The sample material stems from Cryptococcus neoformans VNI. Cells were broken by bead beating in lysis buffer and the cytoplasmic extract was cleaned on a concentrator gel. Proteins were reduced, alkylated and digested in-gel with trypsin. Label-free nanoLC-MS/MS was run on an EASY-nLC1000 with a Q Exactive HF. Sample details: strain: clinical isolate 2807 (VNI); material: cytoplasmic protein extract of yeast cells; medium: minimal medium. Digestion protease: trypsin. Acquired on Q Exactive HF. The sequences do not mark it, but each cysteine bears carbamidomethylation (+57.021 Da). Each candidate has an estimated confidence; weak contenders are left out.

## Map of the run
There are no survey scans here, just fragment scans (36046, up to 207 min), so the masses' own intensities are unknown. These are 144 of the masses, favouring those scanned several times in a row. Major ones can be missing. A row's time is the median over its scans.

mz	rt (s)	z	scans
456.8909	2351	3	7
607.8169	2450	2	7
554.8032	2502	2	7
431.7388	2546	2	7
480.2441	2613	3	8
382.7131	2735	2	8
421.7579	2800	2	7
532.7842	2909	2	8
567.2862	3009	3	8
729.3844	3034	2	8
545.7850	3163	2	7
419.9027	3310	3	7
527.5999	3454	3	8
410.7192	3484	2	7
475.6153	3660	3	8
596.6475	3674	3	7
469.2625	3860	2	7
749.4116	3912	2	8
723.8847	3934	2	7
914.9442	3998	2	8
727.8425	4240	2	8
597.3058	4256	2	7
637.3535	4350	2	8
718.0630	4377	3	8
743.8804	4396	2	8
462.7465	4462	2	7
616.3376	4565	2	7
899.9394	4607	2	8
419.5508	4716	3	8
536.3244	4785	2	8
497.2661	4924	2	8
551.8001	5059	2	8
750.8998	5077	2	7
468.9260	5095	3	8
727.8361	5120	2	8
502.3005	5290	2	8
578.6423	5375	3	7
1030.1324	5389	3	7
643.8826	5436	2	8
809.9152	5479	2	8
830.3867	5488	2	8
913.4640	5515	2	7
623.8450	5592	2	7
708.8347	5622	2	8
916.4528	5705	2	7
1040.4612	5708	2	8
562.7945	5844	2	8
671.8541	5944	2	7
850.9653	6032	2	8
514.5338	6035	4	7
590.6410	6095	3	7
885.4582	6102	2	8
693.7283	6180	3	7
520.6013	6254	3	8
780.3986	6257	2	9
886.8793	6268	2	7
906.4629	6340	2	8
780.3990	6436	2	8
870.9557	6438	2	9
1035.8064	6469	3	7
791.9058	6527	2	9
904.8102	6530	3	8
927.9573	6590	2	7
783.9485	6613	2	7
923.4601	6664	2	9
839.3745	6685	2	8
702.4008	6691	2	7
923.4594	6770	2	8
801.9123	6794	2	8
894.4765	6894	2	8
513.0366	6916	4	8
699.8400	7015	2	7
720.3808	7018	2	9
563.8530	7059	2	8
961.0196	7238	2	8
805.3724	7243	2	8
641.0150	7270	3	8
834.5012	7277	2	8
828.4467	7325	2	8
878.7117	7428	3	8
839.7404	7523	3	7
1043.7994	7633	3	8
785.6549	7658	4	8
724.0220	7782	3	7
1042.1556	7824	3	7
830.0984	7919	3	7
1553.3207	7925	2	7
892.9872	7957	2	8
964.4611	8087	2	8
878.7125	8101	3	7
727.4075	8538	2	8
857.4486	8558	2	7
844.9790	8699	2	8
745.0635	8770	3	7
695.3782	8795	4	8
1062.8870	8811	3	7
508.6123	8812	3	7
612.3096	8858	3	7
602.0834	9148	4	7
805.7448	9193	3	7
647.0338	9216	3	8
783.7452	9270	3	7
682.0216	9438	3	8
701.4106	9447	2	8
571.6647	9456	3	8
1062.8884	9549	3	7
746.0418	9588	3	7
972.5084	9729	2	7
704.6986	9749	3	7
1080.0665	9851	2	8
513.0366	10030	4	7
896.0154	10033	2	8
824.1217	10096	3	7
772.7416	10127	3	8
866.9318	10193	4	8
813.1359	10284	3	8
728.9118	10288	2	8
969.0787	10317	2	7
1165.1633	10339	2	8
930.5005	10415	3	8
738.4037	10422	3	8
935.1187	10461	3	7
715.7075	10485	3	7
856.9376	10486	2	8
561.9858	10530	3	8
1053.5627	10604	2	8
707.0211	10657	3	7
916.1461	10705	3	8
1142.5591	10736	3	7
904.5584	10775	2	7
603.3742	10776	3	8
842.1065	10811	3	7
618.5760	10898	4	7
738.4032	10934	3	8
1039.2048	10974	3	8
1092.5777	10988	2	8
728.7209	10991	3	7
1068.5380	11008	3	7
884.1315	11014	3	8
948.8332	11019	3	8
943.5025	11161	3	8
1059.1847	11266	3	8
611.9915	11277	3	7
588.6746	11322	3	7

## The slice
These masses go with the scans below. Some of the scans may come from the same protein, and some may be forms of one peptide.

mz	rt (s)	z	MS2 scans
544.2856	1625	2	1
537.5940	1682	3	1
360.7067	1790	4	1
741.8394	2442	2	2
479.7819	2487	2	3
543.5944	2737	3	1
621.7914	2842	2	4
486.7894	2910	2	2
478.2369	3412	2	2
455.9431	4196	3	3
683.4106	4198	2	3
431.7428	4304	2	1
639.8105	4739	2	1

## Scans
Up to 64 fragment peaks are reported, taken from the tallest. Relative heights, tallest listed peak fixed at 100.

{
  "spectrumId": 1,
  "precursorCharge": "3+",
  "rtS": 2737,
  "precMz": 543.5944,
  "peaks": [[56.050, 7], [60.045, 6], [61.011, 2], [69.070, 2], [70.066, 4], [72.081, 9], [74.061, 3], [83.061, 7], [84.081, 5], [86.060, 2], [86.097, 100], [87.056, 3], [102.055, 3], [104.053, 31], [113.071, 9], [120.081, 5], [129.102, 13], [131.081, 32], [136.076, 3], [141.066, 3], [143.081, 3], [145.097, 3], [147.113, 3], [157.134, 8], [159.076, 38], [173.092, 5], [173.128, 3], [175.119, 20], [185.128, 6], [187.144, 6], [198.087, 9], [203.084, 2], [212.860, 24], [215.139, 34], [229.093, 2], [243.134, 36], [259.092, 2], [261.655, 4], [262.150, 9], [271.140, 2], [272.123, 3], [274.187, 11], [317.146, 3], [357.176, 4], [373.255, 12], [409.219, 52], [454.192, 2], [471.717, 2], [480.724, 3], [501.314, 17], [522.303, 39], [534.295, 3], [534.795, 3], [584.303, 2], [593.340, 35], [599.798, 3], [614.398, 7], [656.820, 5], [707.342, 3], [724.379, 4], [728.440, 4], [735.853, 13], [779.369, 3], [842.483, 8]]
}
Peak assignments: 86.097 is Imm-L/I, 409.219 is y3, 522.303 is y4, 159.076 is b2, 593.340 is y5, 131.081 is a2, 104.053 is Imm-M, 175.119 is y1, 735.853 is y14(2+), 198.087 is b3-H2O, 262.150 is y2, 157.134 is internal-AI-CO, 60.045 is Imm-S, 185.128 is internal-AI, 656.820 is y12(2+), 84.081 is Imm-K-NH3, 120.081 is Imm-F, 261.655 is y4(2+), 724.379 is y6, 87.056 is Imm-N, 779.369 is y15(2+), 141.066 is b2-H2O, 707.342 is y13(2+), 599.798 is y11(2+), 74.061 is Imm-T, 317.146 is b4, 203.084 is internal-MA
Plausible peptides:
#1 ASGTNDKSGSMAIFSR - very high, 99%
Protein: Multifunctional fusion protein (CNAG_05602, J9W469)
Likely co-fragmented peptide: IENNLQVVR, charge 2, m/z 542.81; its peaks: 243.134 is b2, 274.187 is y2, 357.176 is b3, 373.255 is y3, 501.314 is y4, 584.303 is b5, 614.398 is y5, 728.440 is y6, 842.483 is y7

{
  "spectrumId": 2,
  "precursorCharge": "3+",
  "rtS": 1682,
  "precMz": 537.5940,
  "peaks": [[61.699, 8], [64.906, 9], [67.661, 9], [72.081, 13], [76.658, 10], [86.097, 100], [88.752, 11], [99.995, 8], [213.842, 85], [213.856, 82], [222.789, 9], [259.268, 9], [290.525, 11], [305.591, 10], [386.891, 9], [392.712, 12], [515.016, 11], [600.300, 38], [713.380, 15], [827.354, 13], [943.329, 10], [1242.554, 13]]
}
Peak assignments: 86.097 is Imm-L/I, 600.300 is b6, 713.380 is b7, 72.081 is Imm-V, 827.354 is y8, 392.712 is b8(2+)
Plausible peptides:
#1 KEGGEVIAGGSYDNSK - low, 60%
Protein: Multifunctional fusion protein (CNAG_05602, J9W469), if the peptide is right

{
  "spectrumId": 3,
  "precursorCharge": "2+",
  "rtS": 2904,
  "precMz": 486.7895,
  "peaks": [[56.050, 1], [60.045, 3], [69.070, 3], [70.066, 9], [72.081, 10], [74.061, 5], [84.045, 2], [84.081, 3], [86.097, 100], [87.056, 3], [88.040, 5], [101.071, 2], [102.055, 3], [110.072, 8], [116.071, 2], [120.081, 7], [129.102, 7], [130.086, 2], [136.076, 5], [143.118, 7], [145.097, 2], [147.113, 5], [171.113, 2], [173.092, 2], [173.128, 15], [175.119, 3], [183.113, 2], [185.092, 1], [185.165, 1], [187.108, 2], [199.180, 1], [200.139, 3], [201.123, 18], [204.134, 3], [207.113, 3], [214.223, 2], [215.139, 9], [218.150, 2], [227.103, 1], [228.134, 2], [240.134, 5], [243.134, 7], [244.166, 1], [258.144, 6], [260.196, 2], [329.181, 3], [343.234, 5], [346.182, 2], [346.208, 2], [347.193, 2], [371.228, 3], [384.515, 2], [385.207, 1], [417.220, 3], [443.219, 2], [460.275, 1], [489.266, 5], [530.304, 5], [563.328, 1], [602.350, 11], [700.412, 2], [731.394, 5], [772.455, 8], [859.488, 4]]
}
Peak assignments: 86.097 is Imm-L/I, 201.123 is b2, 173.128 is a2, 602.350 is y5, 772.455 is y7, 129.102 is y1-H2O, 143.118 is internal-GI-CO, 258.144 is b3, 240.134 is b3-H2O, 343.234 is a4, 147.113 is y1, 489.266 is y4, 859.488 is y8, 84.081 is Imm-K-NH3, 371.228 is b4, 200.139 is y2-H2O, 60.045 is Imm-S, 329.181 is y3-NH3, 171.113 is internal-GI, 84.045 is Imm-Q-NH3, 130.086 is y1-NH3, 101.071 is Imm-Q, 346.208 is y3, 218.150 is y2, 183.113 is b2-H2O, 385.207 is internal-IE(+14.02)Q
Plausible peptides:
#1 ISGIIE(+14.02)QAK - high, 90%
Protein: Multifunctional fusion protein (CNAG_05602, J9W469)

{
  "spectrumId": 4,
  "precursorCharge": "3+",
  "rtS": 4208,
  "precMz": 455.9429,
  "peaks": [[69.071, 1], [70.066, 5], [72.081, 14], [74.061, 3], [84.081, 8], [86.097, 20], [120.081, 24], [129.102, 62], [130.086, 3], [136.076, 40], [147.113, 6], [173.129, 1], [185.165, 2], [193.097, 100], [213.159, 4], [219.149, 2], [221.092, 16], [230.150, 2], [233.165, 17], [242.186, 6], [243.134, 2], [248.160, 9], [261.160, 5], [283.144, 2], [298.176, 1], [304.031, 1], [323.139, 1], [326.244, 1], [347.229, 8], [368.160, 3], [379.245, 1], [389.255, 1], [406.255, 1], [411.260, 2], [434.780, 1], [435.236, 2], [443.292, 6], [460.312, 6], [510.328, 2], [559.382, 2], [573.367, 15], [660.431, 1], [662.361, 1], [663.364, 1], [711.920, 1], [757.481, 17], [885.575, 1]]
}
Peak assignments: 193.097 is a2, 129.102 is y1-H2O, 136.076 is Imm-Y, 120.081 is Imm-F, 86.097 is Imm-L/I, 757.481 is y7, 233.165 is internal-FI-CO, 221.092 is b2, 573.367 is y10(2+), 72.081 is Imm-V, 248.160 is y2, 84.081 is Imm-K-NH3, 347.229 is y3, 242.186 is internal-IK, 147.113 is y1, 460.312 is y4, 443.292 is y8(2+), 261.160 is internal-FI, 70.066 is Imm-P, 213.159 is internal-VI, 74.061 is y1(2+), 368.160 is b3, 130.086 is y1-NH3, 185.165 is internal-VI-CO, 411.260 is internal-PTVI, 510.328 is internal-PTVIV, 230.150 is y2-H2O, 559.382 is y5, 379.245 is y7(2+), 298.176 is internal-PTV, 660.431 is y6, 389.255 is internal-FIK, 885.575 is y8, 434.780 is y8-NH3(2+)
Plausible peptides:
#1 GYFIKPTVIVTK - very high, 99%
Protein: Multifunctional fusion protein (CNAG_05602, J9W469)

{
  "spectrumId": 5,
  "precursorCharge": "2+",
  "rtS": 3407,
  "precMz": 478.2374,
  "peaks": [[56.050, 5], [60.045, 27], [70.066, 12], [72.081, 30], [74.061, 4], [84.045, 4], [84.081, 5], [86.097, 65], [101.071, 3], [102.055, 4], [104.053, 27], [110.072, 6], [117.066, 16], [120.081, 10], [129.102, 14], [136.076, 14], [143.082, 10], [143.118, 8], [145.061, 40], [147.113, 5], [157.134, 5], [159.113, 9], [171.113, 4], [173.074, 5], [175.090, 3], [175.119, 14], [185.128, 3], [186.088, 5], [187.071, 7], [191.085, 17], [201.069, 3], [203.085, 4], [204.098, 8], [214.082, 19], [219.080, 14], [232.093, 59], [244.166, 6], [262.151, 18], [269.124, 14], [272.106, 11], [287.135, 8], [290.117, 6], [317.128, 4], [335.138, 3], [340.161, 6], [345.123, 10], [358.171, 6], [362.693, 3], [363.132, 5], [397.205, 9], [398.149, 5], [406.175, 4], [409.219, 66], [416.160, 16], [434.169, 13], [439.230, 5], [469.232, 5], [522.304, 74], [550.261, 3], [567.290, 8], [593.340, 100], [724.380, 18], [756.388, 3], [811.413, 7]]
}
Relative to scan 1, the neutral mass is about 673.30 Da lighter. Shared peaks include scan 1's y1, y2, y3, y4, y5 and y6.
Peak assignments: 593.340 is y5, 522.304 is y4, 409.219 is y3, 86.097 is Imm-L/I, 232.093 is b3, 145.061 is b2, 60.045 is a1, 104.053 is Imm-M, 214.082 is b3-H2O, 262.151 is y2, 724.380 is y6, 191.085 is internal-SM-CO, 117.066 is a2, 416.160 is b5-H2O, 175.119 is y1, 219.080 is internal-SM, 434.169 is b5, 272.106 is internal-SMA-H2O, 120.081 is Imm-F, 345.123 is b4-H2O, 397.205 is y7-H2O(2+), 204.098 is a3, 811.413 is y7, 290.117 is internal-SMA, 157.134 is internal-AI-CO, 363.132 is b4, 469.232 is p-H2O(2+), 203.085 is internal-MA, 406.175 is a5, 335.138 is a4, 185.128 is internal-AI, 201.069 is internal-SM-H2O, 362.693 is y6(2+), 175.090 is internal-MA-CO
Plausible peptides:
#1 SGSMAIFSR - very high, 99%
Protein: Multifunctional fusion protein (CNAG_05602, J9W469)

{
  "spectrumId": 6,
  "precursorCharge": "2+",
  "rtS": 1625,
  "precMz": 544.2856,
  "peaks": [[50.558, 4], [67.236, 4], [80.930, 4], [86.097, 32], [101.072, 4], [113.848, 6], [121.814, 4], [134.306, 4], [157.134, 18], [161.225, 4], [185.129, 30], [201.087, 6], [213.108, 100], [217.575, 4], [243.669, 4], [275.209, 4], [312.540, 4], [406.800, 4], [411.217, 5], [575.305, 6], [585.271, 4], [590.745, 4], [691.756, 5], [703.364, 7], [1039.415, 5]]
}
Peak assignments: 86.097 is Imm-L/I, 185.129 is b2, 157.134 is a2, 703.364 is y6, 575.305 is y5, 101.072 is Imm-Q
Plausible peptides:
#1 LAEAQAEVEK - high, 90%
Protein: ATPase inhibitor, mitochondrial (CNAG_00806, J9VF41)

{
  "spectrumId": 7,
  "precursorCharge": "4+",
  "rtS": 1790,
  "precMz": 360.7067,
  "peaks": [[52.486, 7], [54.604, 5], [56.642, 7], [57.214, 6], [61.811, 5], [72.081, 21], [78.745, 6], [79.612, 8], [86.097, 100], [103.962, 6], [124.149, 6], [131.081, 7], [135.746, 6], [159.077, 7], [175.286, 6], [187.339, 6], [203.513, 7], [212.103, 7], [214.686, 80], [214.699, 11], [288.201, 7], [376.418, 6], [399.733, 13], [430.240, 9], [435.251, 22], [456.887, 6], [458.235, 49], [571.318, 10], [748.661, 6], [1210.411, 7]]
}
Peak assignments: 86.097 is Imm-L/I, 458.235 is b4, 435.251 is y8(2+), 72.081 is Imm-V, 399.733 is y7(2+), 571.318 is b5, 430.240 is a4, 288.201 is y2, 159.077 is internal-AS, 131.081 is internal-AS-CO
Plausible peptides:
#1 DRSVLASASHKLR - high, 90%
Protein: Multifunctional fusion protein (CNAG_05602, J9W469)

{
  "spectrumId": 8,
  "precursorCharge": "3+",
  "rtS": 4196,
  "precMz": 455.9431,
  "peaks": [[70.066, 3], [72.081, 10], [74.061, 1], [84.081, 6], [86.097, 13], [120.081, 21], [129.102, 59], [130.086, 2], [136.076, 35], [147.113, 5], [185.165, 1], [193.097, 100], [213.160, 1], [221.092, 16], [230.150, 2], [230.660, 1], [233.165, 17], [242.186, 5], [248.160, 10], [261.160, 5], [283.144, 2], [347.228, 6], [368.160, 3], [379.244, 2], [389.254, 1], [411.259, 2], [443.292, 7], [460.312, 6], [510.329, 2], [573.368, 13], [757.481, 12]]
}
Same precursor as scan 4 and at about the same time. Shared peaks include scan 4's y1(2+), y2, y3, y4, y7, y7(2+), y8(2+) and y10(2+).
Peak assignments: 193.097 is a2, 129.102 is y1-H2O, 136.076 is Imm-Y, 120.081 is Imm-F, 233.165 is internal-FI-CO, 221.092 is b2, 86.097 is Imm-L/I, 573.368 is y10(2+), 757.481 is y7, 72.081 is Imm-V, 248.160 is y2, 443.292 is y8(2+), 84.081 is Imm-K-NH3, 347.228 is y3, 460.312 is y4, 261.160 is internal-FI, 147.113 is y1, 242.186 is internal-IK, 368.160 is b3, 70.066 is Imm-P, 411.259 is internal-PTVI, 510.329 is internal-PTVIV, 130.086 is y1-NH3, 379.244 is y7(2+), 230.150 is y2-H2O, 213.160 is internal-VI, 185.165 is internal-VI-CO, 230.660 is y4(2+), 74.061 is y1(2+), 389.254 is internal-FIK
Plausible peptides:
#1 GYFIKPTVIVTK - very high, 99%
Protein: Multifunctional fusion protein (CNAG_05602, J9W469)

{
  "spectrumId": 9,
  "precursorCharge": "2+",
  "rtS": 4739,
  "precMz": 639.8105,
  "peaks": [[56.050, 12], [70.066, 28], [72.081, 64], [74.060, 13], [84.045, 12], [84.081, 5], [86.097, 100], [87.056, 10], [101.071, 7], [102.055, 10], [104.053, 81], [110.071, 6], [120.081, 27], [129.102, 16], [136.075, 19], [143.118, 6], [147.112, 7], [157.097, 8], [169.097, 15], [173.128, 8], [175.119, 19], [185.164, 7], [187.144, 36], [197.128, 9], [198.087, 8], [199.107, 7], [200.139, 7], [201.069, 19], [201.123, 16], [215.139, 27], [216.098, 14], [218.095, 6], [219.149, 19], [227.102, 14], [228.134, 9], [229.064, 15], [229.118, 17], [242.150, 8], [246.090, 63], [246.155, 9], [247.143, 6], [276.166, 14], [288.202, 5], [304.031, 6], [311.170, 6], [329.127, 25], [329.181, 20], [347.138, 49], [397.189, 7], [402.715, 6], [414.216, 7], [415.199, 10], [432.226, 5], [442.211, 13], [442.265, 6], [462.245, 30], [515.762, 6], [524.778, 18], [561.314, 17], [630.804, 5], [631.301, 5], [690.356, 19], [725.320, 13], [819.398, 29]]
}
Peak assignments: 86.097 is Imm-L/I, 104.053 is Imm-M, 72.081 is Imm-V, 246.090 is b2, 347.138 is b3, 187.144 is internal-TI-CO, 462.245 is y3, 819.398 is y6, 215.139 is internal-TI, 329.127 is b3-H2O, 329.181 is internal-NTI, 690.356 is y5, 175.119 is y1, 229.118 is internal-EV, 561.314 is y4, 201.123 is internal-EV-CO, 229.064 is b2-NH3, 216.098 is internal-NT, 276.166 is y2, 442.211 is b4-H2O, 74.060 is Imm-T, 84.045 is Imm-E-H2O, 415.199 is internal-EVW, 87.056 is Imm-N, 102.055 is Imm-E, 197.128 is internal-TI-H2O, 198.087 is internal-NT-H2O, 397.189 is internal-EVW-H2O, 311.170 is internal-NTI-H2O, 218.095 is a2, 630.804 is p-H2O(2+), 631.301 is p-NH3(2+)
Plausible peptides:
#1 MNTIEEVWTR - very high, 99%
Protein: YCII-related domain-containing protein (CNAG_06328, J9VYQ5)

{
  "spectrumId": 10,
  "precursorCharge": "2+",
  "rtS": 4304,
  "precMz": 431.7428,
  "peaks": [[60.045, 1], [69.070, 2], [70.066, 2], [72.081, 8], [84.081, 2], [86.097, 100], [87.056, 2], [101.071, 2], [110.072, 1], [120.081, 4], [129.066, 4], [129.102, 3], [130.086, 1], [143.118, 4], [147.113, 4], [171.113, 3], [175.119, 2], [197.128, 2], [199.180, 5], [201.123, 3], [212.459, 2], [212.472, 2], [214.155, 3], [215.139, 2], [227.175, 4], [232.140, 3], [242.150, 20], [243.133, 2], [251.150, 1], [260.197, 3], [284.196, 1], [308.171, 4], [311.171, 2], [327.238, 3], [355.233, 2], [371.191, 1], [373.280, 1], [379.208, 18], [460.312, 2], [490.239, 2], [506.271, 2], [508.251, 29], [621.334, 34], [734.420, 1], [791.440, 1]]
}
Peak assignments: 86.097 is Imm-L/I, 621.334 is y5, 508.251 is y4, 242.150 is b3, 379.208 is y3, 199.180 is internal-IL-CO, 120.081 is Imm-F, 143.118 is internal-GI-CO, 227.175 is internal-IL, 129.066 is b2, 232.140 is y2, 214.155 is a3, 327.238 is a4, 171.113 is internal-GI, 175.119 is y1, 243.133 is internal-LE, 311.171 is y5(2+), 355.233 is b4, 490.239 is y4-H2O, 101.071 is a2, 215.139 is internal-LE-CO, 791.440 is y7, 734.420 is y6, 284.196 is internal-GIL
Plausible peptides:
#1 AGILEFGR - very high, 99%
Protein: YCII-related domain-containing protein (CNAG_06328, J9VYQ5)

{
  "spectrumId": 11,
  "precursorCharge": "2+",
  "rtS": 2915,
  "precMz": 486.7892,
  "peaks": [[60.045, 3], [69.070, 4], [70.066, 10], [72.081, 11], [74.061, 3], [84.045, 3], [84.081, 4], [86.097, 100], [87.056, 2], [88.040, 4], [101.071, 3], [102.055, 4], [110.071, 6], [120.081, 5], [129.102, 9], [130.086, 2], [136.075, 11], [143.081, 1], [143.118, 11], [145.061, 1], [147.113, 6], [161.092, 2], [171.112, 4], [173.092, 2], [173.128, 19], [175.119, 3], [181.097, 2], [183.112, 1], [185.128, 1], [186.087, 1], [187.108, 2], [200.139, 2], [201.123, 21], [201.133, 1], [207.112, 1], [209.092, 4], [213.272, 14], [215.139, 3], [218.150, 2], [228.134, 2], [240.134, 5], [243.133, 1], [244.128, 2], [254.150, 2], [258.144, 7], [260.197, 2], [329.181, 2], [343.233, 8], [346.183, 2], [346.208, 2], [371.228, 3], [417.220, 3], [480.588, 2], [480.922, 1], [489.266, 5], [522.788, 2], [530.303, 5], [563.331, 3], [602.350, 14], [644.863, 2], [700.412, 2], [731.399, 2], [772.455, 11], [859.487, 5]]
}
The same precursor as scan 3 and at about the same time. The peaks in common include that scan's b4, y1, y2, y3, y4, y5, y7 and y8.
Peak assignments: 86.097 is Imm-L/I, 201.123 is b2, 173.128 is a2, 602.350 is y5, 143.118 is internal-GI-CO, 772.455 is y7, 129.102 is y1-H2O, 343.233 is a4, 258.144 is b3, 147.113 is y1, 859.487 is y8, 489.266 is y4, 240.134 is b3-H2O, 171.112 is internal-GI, 84.081 is Imm-K-NH3, 101.071 is Imm-Q, 371.228 is b4, 84.045 is Imm-Q-NH3, 60.045 is Imm-S, 329.181 is y3-NH3, 218.150 is y2, 346.208 is y3, 130.086 is y1-NH3, 200.139 is y2-H2O, 183.112 is b2-H2O, 145.061 is internal-SG
Plausible peptides:
#1 ISGIIE(+14.02)QAK - high, 90%
Protein: Multifunctional fusion protein (CNAG_05602, J9W469)

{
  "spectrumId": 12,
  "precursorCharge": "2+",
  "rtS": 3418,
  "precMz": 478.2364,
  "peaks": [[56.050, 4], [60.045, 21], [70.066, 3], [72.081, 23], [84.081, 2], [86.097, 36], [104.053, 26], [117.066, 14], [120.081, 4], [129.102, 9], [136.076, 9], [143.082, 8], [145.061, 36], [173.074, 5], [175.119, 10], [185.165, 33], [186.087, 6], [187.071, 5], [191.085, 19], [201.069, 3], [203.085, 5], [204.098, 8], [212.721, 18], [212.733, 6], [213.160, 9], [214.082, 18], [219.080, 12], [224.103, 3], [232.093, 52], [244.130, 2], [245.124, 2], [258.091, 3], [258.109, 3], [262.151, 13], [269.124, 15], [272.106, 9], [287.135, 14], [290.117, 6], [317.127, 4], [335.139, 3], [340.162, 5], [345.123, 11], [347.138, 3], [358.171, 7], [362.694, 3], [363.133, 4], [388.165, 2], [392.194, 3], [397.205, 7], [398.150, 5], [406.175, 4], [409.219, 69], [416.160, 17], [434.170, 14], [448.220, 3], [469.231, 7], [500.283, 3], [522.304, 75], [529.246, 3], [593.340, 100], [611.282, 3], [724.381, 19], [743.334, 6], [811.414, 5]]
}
Same precursor as scan 5 and at about the same time. Shared peaks include that scan's y1, y2, y3, y4, y5, y6, y6(2+) and y7.
Peak assignments: 593.340 is y5, 522.304 is y4, 409.219 is y3, 232.093 is b3, 145.061 is b2, 86.097 is Imm-L/I, 104.053 is Imm-M, 60.045 is a1, 191.085 is internal-SM-CO, 724.381 is y6, 214.082 is b3-H2O, 416.160 is b5-H2O, 117.066 is a2, 434.170 is b5, 262.151 is y2, 219.080 is internal-SM, 345.123 is b4-H2O, 175.119 is y1, 272.106 is internal-SMA-H2O, 204.098 is a3, 397.205 is y7-H2O(2+), 469.231 is p-H2O(2+), 290.117 is internal-SMA, 203.085 is internal-MA, 811.414 is y7, 363.133 is b4, 120.081 is Imm-F, 406.175 is a5, 201.069 is internal-SM-H2O, 347.138 is internal-GSMA, 529.246 is b6-H2O, 335.139 is a4, 362.694 is y6(2+), 392.194 is y3-NH3, 245.124 is y2-NH3
Plausible peptides:
#1 SGSMAIFSR - very high, 99%
Protein: Multifunctional fusion protein (CNAG_05602, J9W469)

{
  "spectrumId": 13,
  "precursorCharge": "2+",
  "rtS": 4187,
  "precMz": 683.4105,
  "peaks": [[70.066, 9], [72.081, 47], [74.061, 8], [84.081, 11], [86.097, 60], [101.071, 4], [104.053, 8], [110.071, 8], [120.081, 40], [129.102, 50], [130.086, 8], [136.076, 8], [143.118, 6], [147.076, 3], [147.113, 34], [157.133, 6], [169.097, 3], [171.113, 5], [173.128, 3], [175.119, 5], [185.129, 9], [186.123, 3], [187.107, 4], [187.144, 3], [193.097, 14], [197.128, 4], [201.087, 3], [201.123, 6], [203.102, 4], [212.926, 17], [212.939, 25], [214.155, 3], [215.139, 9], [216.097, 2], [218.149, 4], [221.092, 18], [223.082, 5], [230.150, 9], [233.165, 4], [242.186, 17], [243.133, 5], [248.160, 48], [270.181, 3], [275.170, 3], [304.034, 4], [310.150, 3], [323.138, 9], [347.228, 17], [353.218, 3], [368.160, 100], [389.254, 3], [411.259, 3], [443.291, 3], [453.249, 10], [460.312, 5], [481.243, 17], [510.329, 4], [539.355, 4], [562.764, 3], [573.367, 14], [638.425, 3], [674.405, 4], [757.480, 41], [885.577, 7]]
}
Same neutral mass as scan 4, in a different charge state and at about the same time. Shared peaks include scan 4's y1, y2, y3, y4, y7, y8, y8(2+) and y10(2+).
Peak assignments: 368.160 is b3, 86.097 is Imm-L/I, 129.102 is y1-H2O, 248.160 is y2, 72.081 is Imm-V, 757.480 is y7, 120.081 is Imm-F, 147.113 is y1, 221.092 is b2, 347.228 is y3, 242.186 is internal-IK, 481.243 is b4, 573.367 is y10(2+), 193.097 is a2, 84.081 is Imm-K-NH3, 453.249 is a4, 70.066 is Imm-P, 230.150 is y2-H2O, 136.076 is Imm-Y, 74.061 is Imm-T, 130.086 is y1-NH3, 885.577 is y8, 201.123 is internal-TV, 460.312 is y4, 510.329 is internal-PTVIV, 674.405 is p-H2O(2+), 173.128 is internal-TV-CO, 411.259 is internal-PTVI, 443.291 is y8(2+), 389.254 is internal-FIK
Plausible peptides:
#1 GYFIKPTVIVTK - very high, 99%
Protein: Multifunctional fusion protein (CNAG_05602, J9W469)

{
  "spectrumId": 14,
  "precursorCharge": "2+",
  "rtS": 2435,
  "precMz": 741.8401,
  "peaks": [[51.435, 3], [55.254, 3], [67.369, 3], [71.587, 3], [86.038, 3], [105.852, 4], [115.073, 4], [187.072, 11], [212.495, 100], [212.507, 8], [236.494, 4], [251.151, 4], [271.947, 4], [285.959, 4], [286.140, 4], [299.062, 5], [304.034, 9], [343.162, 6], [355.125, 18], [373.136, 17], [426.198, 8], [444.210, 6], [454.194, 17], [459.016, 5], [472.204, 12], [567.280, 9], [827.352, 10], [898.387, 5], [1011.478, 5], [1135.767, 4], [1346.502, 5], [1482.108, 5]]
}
Peak assignments: 355.125 is b4-H2O, 373.136 is b4, 454.194 is b5-H2O, 472.204 is b5, 187.072 is b2, 827.352 is y8, 567.280 is b6-H2O, 444.210 is a5, 343.162 is internal-GGEV, 898.387 is y9, 1011.478 is y10, 286.140 is internal-GEV
Plausible peptides:
#1 EGGEVIAGGSYDNSK - high, 90%
Protein: Multifunctional fusion protein (CNAG_05602, J9W469)

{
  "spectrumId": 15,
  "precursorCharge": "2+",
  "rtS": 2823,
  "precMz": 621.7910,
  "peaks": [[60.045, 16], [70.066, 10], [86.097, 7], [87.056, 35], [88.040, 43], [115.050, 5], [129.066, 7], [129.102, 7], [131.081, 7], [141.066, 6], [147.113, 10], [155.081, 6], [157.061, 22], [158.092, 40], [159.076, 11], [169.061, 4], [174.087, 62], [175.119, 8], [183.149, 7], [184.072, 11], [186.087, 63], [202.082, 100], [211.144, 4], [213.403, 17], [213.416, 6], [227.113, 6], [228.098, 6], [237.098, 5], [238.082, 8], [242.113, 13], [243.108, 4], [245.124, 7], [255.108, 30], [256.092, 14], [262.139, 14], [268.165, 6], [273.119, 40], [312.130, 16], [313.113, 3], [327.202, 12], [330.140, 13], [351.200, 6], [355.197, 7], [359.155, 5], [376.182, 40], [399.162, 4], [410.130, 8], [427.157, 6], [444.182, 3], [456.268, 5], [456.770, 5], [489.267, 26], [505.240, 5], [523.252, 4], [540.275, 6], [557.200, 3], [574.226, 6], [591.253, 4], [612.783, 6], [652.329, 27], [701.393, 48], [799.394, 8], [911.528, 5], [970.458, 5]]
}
Peak assignments: 202.082 is b2, 174.087 is a2, 88.040 is Imm-D, 273.119 is b3, 376.182 is y3, 87.056 is a1, 255.108 is b3-H2O, 652.329 is y5, 489.267 is y4, 60.045 is Imm-S, 312.130 is b4-H2O, 256.092 is b3-NH3, 262.139 is y2, 330.140 is b4, 159.076 is internal-SA, 184.072 is b2-H2O, 147.113 is y1, 799.394 is y6, 86.097 is Imm-L/I, 129.102 is y1-H2O, 131.081 is internal-SA-CO, 245.124 is a3, 129.066 is internal-AG, 141.066 is internal-SA-H2O, 612.783 is p-H2O(2+), 427.157 is b5-NH3, 574.226 is b6-NH3, 359.155 is y3-NH3, 970.458 is y8, 243.108 is internal-AGN, 591.253 is b6, 313.113 is b4-NH3, 444.182 is b5
Plausible peptides:
#1 NSAGNFYINDK - very high, 99%
Protein: Multifunctional fusion protein (CNAG_05602, J9W469)

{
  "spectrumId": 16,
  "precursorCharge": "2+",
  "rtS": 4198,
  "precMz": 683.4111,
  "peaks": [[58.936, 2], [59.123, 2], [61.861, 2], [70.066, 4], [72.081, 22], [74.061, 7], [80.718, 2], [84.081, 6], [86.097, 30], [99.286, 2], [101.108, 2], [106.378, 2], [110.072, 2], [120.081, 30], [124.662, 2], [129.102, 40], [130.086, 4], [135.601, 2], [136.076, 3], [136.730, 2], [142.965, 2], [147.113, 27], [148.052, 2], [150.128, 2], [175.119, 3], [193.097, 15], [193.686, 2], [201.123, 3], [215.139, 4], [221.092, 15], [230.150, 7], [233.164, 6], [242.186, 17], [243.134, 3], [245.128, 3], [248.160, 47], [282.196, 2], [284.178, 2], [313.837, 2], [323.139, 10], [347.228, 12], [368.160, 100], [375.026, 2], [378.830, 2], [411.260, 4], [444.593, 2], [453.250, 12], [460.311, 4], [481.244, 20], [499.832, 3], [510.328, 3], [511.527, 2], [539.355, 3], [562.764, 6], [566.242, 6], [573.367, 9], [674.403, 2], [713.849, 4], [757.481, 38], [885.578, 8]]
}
Same neutral mass as scan 8, at another charge and at about the same time. The peaks in common include scan 8's b2, b3, y1, y2, y3, y4, y7 and y10(2+).
Peak assignments: 368.160 is b3, 248.160 is y2, 129.102 is y1-H2O, 757.481 is y7, 86.097 is Imm-L/I, 120.081 is Imm-F, 147.113 is y1, 72.081 is Imm-V, 481.244 is b4, 242.186 is internal-IK, 193.097 is a2, 221.092 is b2, 453.250 is a4, 347.228 is y3, 573.367 is y10(2+), 885.578 is y8, 230.150 is y2-H2O, 74.061 is Imm-T, 84.081 is Imm-K-NH3, 460.311 is y4, 70.066 is Imm-P, 411.260 is internal-PTVI, 130.086 is y1-NH3, 136.076 is Imm-Y, 499.832 is y9(2+), 510.328 is internal-PTVIV, 201.123 is internal-TV, 674.403 is p-H2O(2+), 101.108 is Imm-K
Plausible peptides:
#1 GYFIKPTVIVTK - very high, 99%
Protein: Multifunctional fusion protein (CNAG_05602, J9W469)

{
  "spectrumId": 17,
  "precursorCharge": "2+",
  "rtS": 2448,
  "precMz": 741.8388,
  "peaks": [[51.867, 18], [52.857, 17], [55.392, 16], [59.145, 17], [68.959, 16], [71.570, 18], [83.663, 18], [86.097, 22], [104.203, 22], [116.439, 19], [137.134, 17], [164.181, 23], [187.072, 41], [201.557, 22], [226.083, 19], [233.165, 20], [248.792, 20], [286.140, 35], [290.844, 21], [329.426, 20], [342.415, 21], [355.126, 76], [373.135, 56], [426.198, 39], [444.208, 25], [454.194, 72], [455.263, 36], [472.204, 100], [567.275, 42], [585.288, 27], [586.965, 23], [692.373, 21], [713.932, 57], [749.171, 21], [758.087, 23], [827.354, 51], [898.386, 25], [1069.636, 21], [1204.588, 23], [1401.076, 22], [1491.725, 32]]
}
The same precursor as scan 14 and at about the same time. Shared peaks include scan 14's b2, b4, b5, y8 and y9.
Peak assignments: 472.204 is b5, 355.126 is b4-H2O, 454.194 is b5-H2O, 373.135 is b4, 827.354 is y8, 567.275 is b6-H2O, 187.072 is b2, 286.140 is internal-GEV, 585.288 is b6, 898.386 is y9, 444.208 is a5, 86.097 is Imm-L/I, 226.083 is b3-H2O
Plausible peptides:
#1 EGGEVIAGGSYDNSK - high, 90%
Protein: Multifunctional fusion protein (CNAG_05602, J9W469)

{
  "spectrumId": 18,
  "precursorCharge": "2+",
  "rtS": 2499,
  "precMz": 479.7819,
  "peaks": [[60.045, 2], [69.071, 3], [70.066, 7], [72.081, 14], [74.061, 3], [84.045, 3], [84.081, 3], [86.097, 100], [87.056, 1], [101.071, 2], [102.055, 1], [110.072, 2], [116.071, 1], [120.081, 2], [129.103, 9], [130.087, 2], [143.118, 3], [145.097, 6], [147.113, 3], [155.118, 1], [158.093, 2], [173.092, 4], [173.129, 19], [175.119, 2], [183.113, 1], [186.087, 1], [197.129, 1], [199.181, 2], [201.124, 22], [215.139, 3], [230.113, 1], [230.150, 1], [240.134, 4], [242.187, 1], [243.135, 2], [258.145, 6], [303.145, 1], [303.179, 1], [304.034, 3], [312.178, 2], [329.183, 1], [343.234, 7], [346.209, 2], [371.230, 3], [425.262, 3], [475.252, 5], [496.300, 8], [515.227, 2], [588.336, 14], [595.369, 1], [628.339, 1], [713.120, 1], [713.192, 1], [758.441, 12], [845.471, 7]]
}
Compared with scan 11, this peptide measures about 14.01 Da lighter. Shared peaks include scan 11's b2, b3, b4, y1 and y3. Shifted by that mass: scan 11's y4 to 475.252, y5 to 588.336, y7 to 758.441, y8 to 845.471.
Peak assignments: 86.097 is Imm-L/I, 201.124 is b2, 173.129 is a2, 588.336 is y5, 758.441 is y7, 129.103 is y1-H2O, 343.234 is a4, 845.471 is y8, 258.145 is b3, 475.252 is y4, 240.134 is b3-H2O, 215.139 is internal-IE-CO, 147.113 is y1, 84.045 is Imm-E-H2O, 84.081 is Imm-K-NH3, 371.230 is b4, 243.135 is internal-IE, 346.209 is y3, 60.045 is Imm-S, 101.071 is Imm-Q, 130.087 is y1-NH3, 102.055 is Imm-E, 329.183 is y3-NH3, 183.113 is b2-H2O, 230.150 is a3
Plausible peptides:
#1 ISGIIEQAK - very high, 99%
Protein: Multifunctional fusion protein (CNAG_05602, J9W469)

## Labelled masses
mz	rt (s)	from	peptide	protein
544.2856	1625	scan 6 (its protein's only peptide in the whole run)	LAEAQAEVEK	ATPase inhibitor, mitochondrial (J9VF41) (rests on one peptide)
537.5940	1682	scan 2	KEGGEVIAGGSYDNSK (uncertain)	Multifunctional fusion protein (J9W469), if the peptide is right
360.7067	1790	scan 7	DRSVLASASHKLR	Multifunctional fusion protein (J9W469)
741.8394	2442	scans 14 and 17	EGGEVIAGGSYDNSK	Multifunctional fusion protein (J9W469)
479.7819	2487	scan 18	ISGIIEQAK	Multifunctional fusion protein (J9W469)
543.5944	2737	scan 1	ASGTNDKSGSMAIFSR	Multifunctional fusion protein (J9W469)
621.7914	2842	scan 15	NSAGNFYINDK	Multifunctional fusion protein (J9W469)
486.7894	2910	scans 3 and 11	ISGIIE(+14.02)QAK	Multifunctional fusion protein (J9W469)
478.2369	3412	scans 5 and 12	SGSMAIFSR	Multifunctional fusion protein (J9W469)
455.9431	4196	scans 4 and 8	GYFIKPTVIVTK	Multifunctional fusion protein (J9W469)
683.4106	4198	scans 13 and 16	GYFIKPTVIVTK	Multifunctional fusion protein (J9W469)
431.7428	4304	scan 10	AGILEFGR	YCII-related domain-containing protein (J9VYQ5)
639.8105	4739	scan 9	MNTIEEVWTR	YCII-related domain-containing protein (J9VYQ5)

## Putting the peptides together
- Scans 1, 3, 4, 5, 7, 8, 11, 12, 13, 14, 15, 16, 17 and 18: 7 peptides of Multifunctional fusion protein (CNAG_05602, J9W469). These scans cover residues 383-391, 393-419, 468-491 and 507-522 of its 546 residues. Scan 2 may belong here too.
- Scans 9 and 10: 2 peptides of YCII-related domain-containing protein (CNAG_06328, J9VYQ5). These scans cover residues 41-48 and 80-89 of its 112 residues.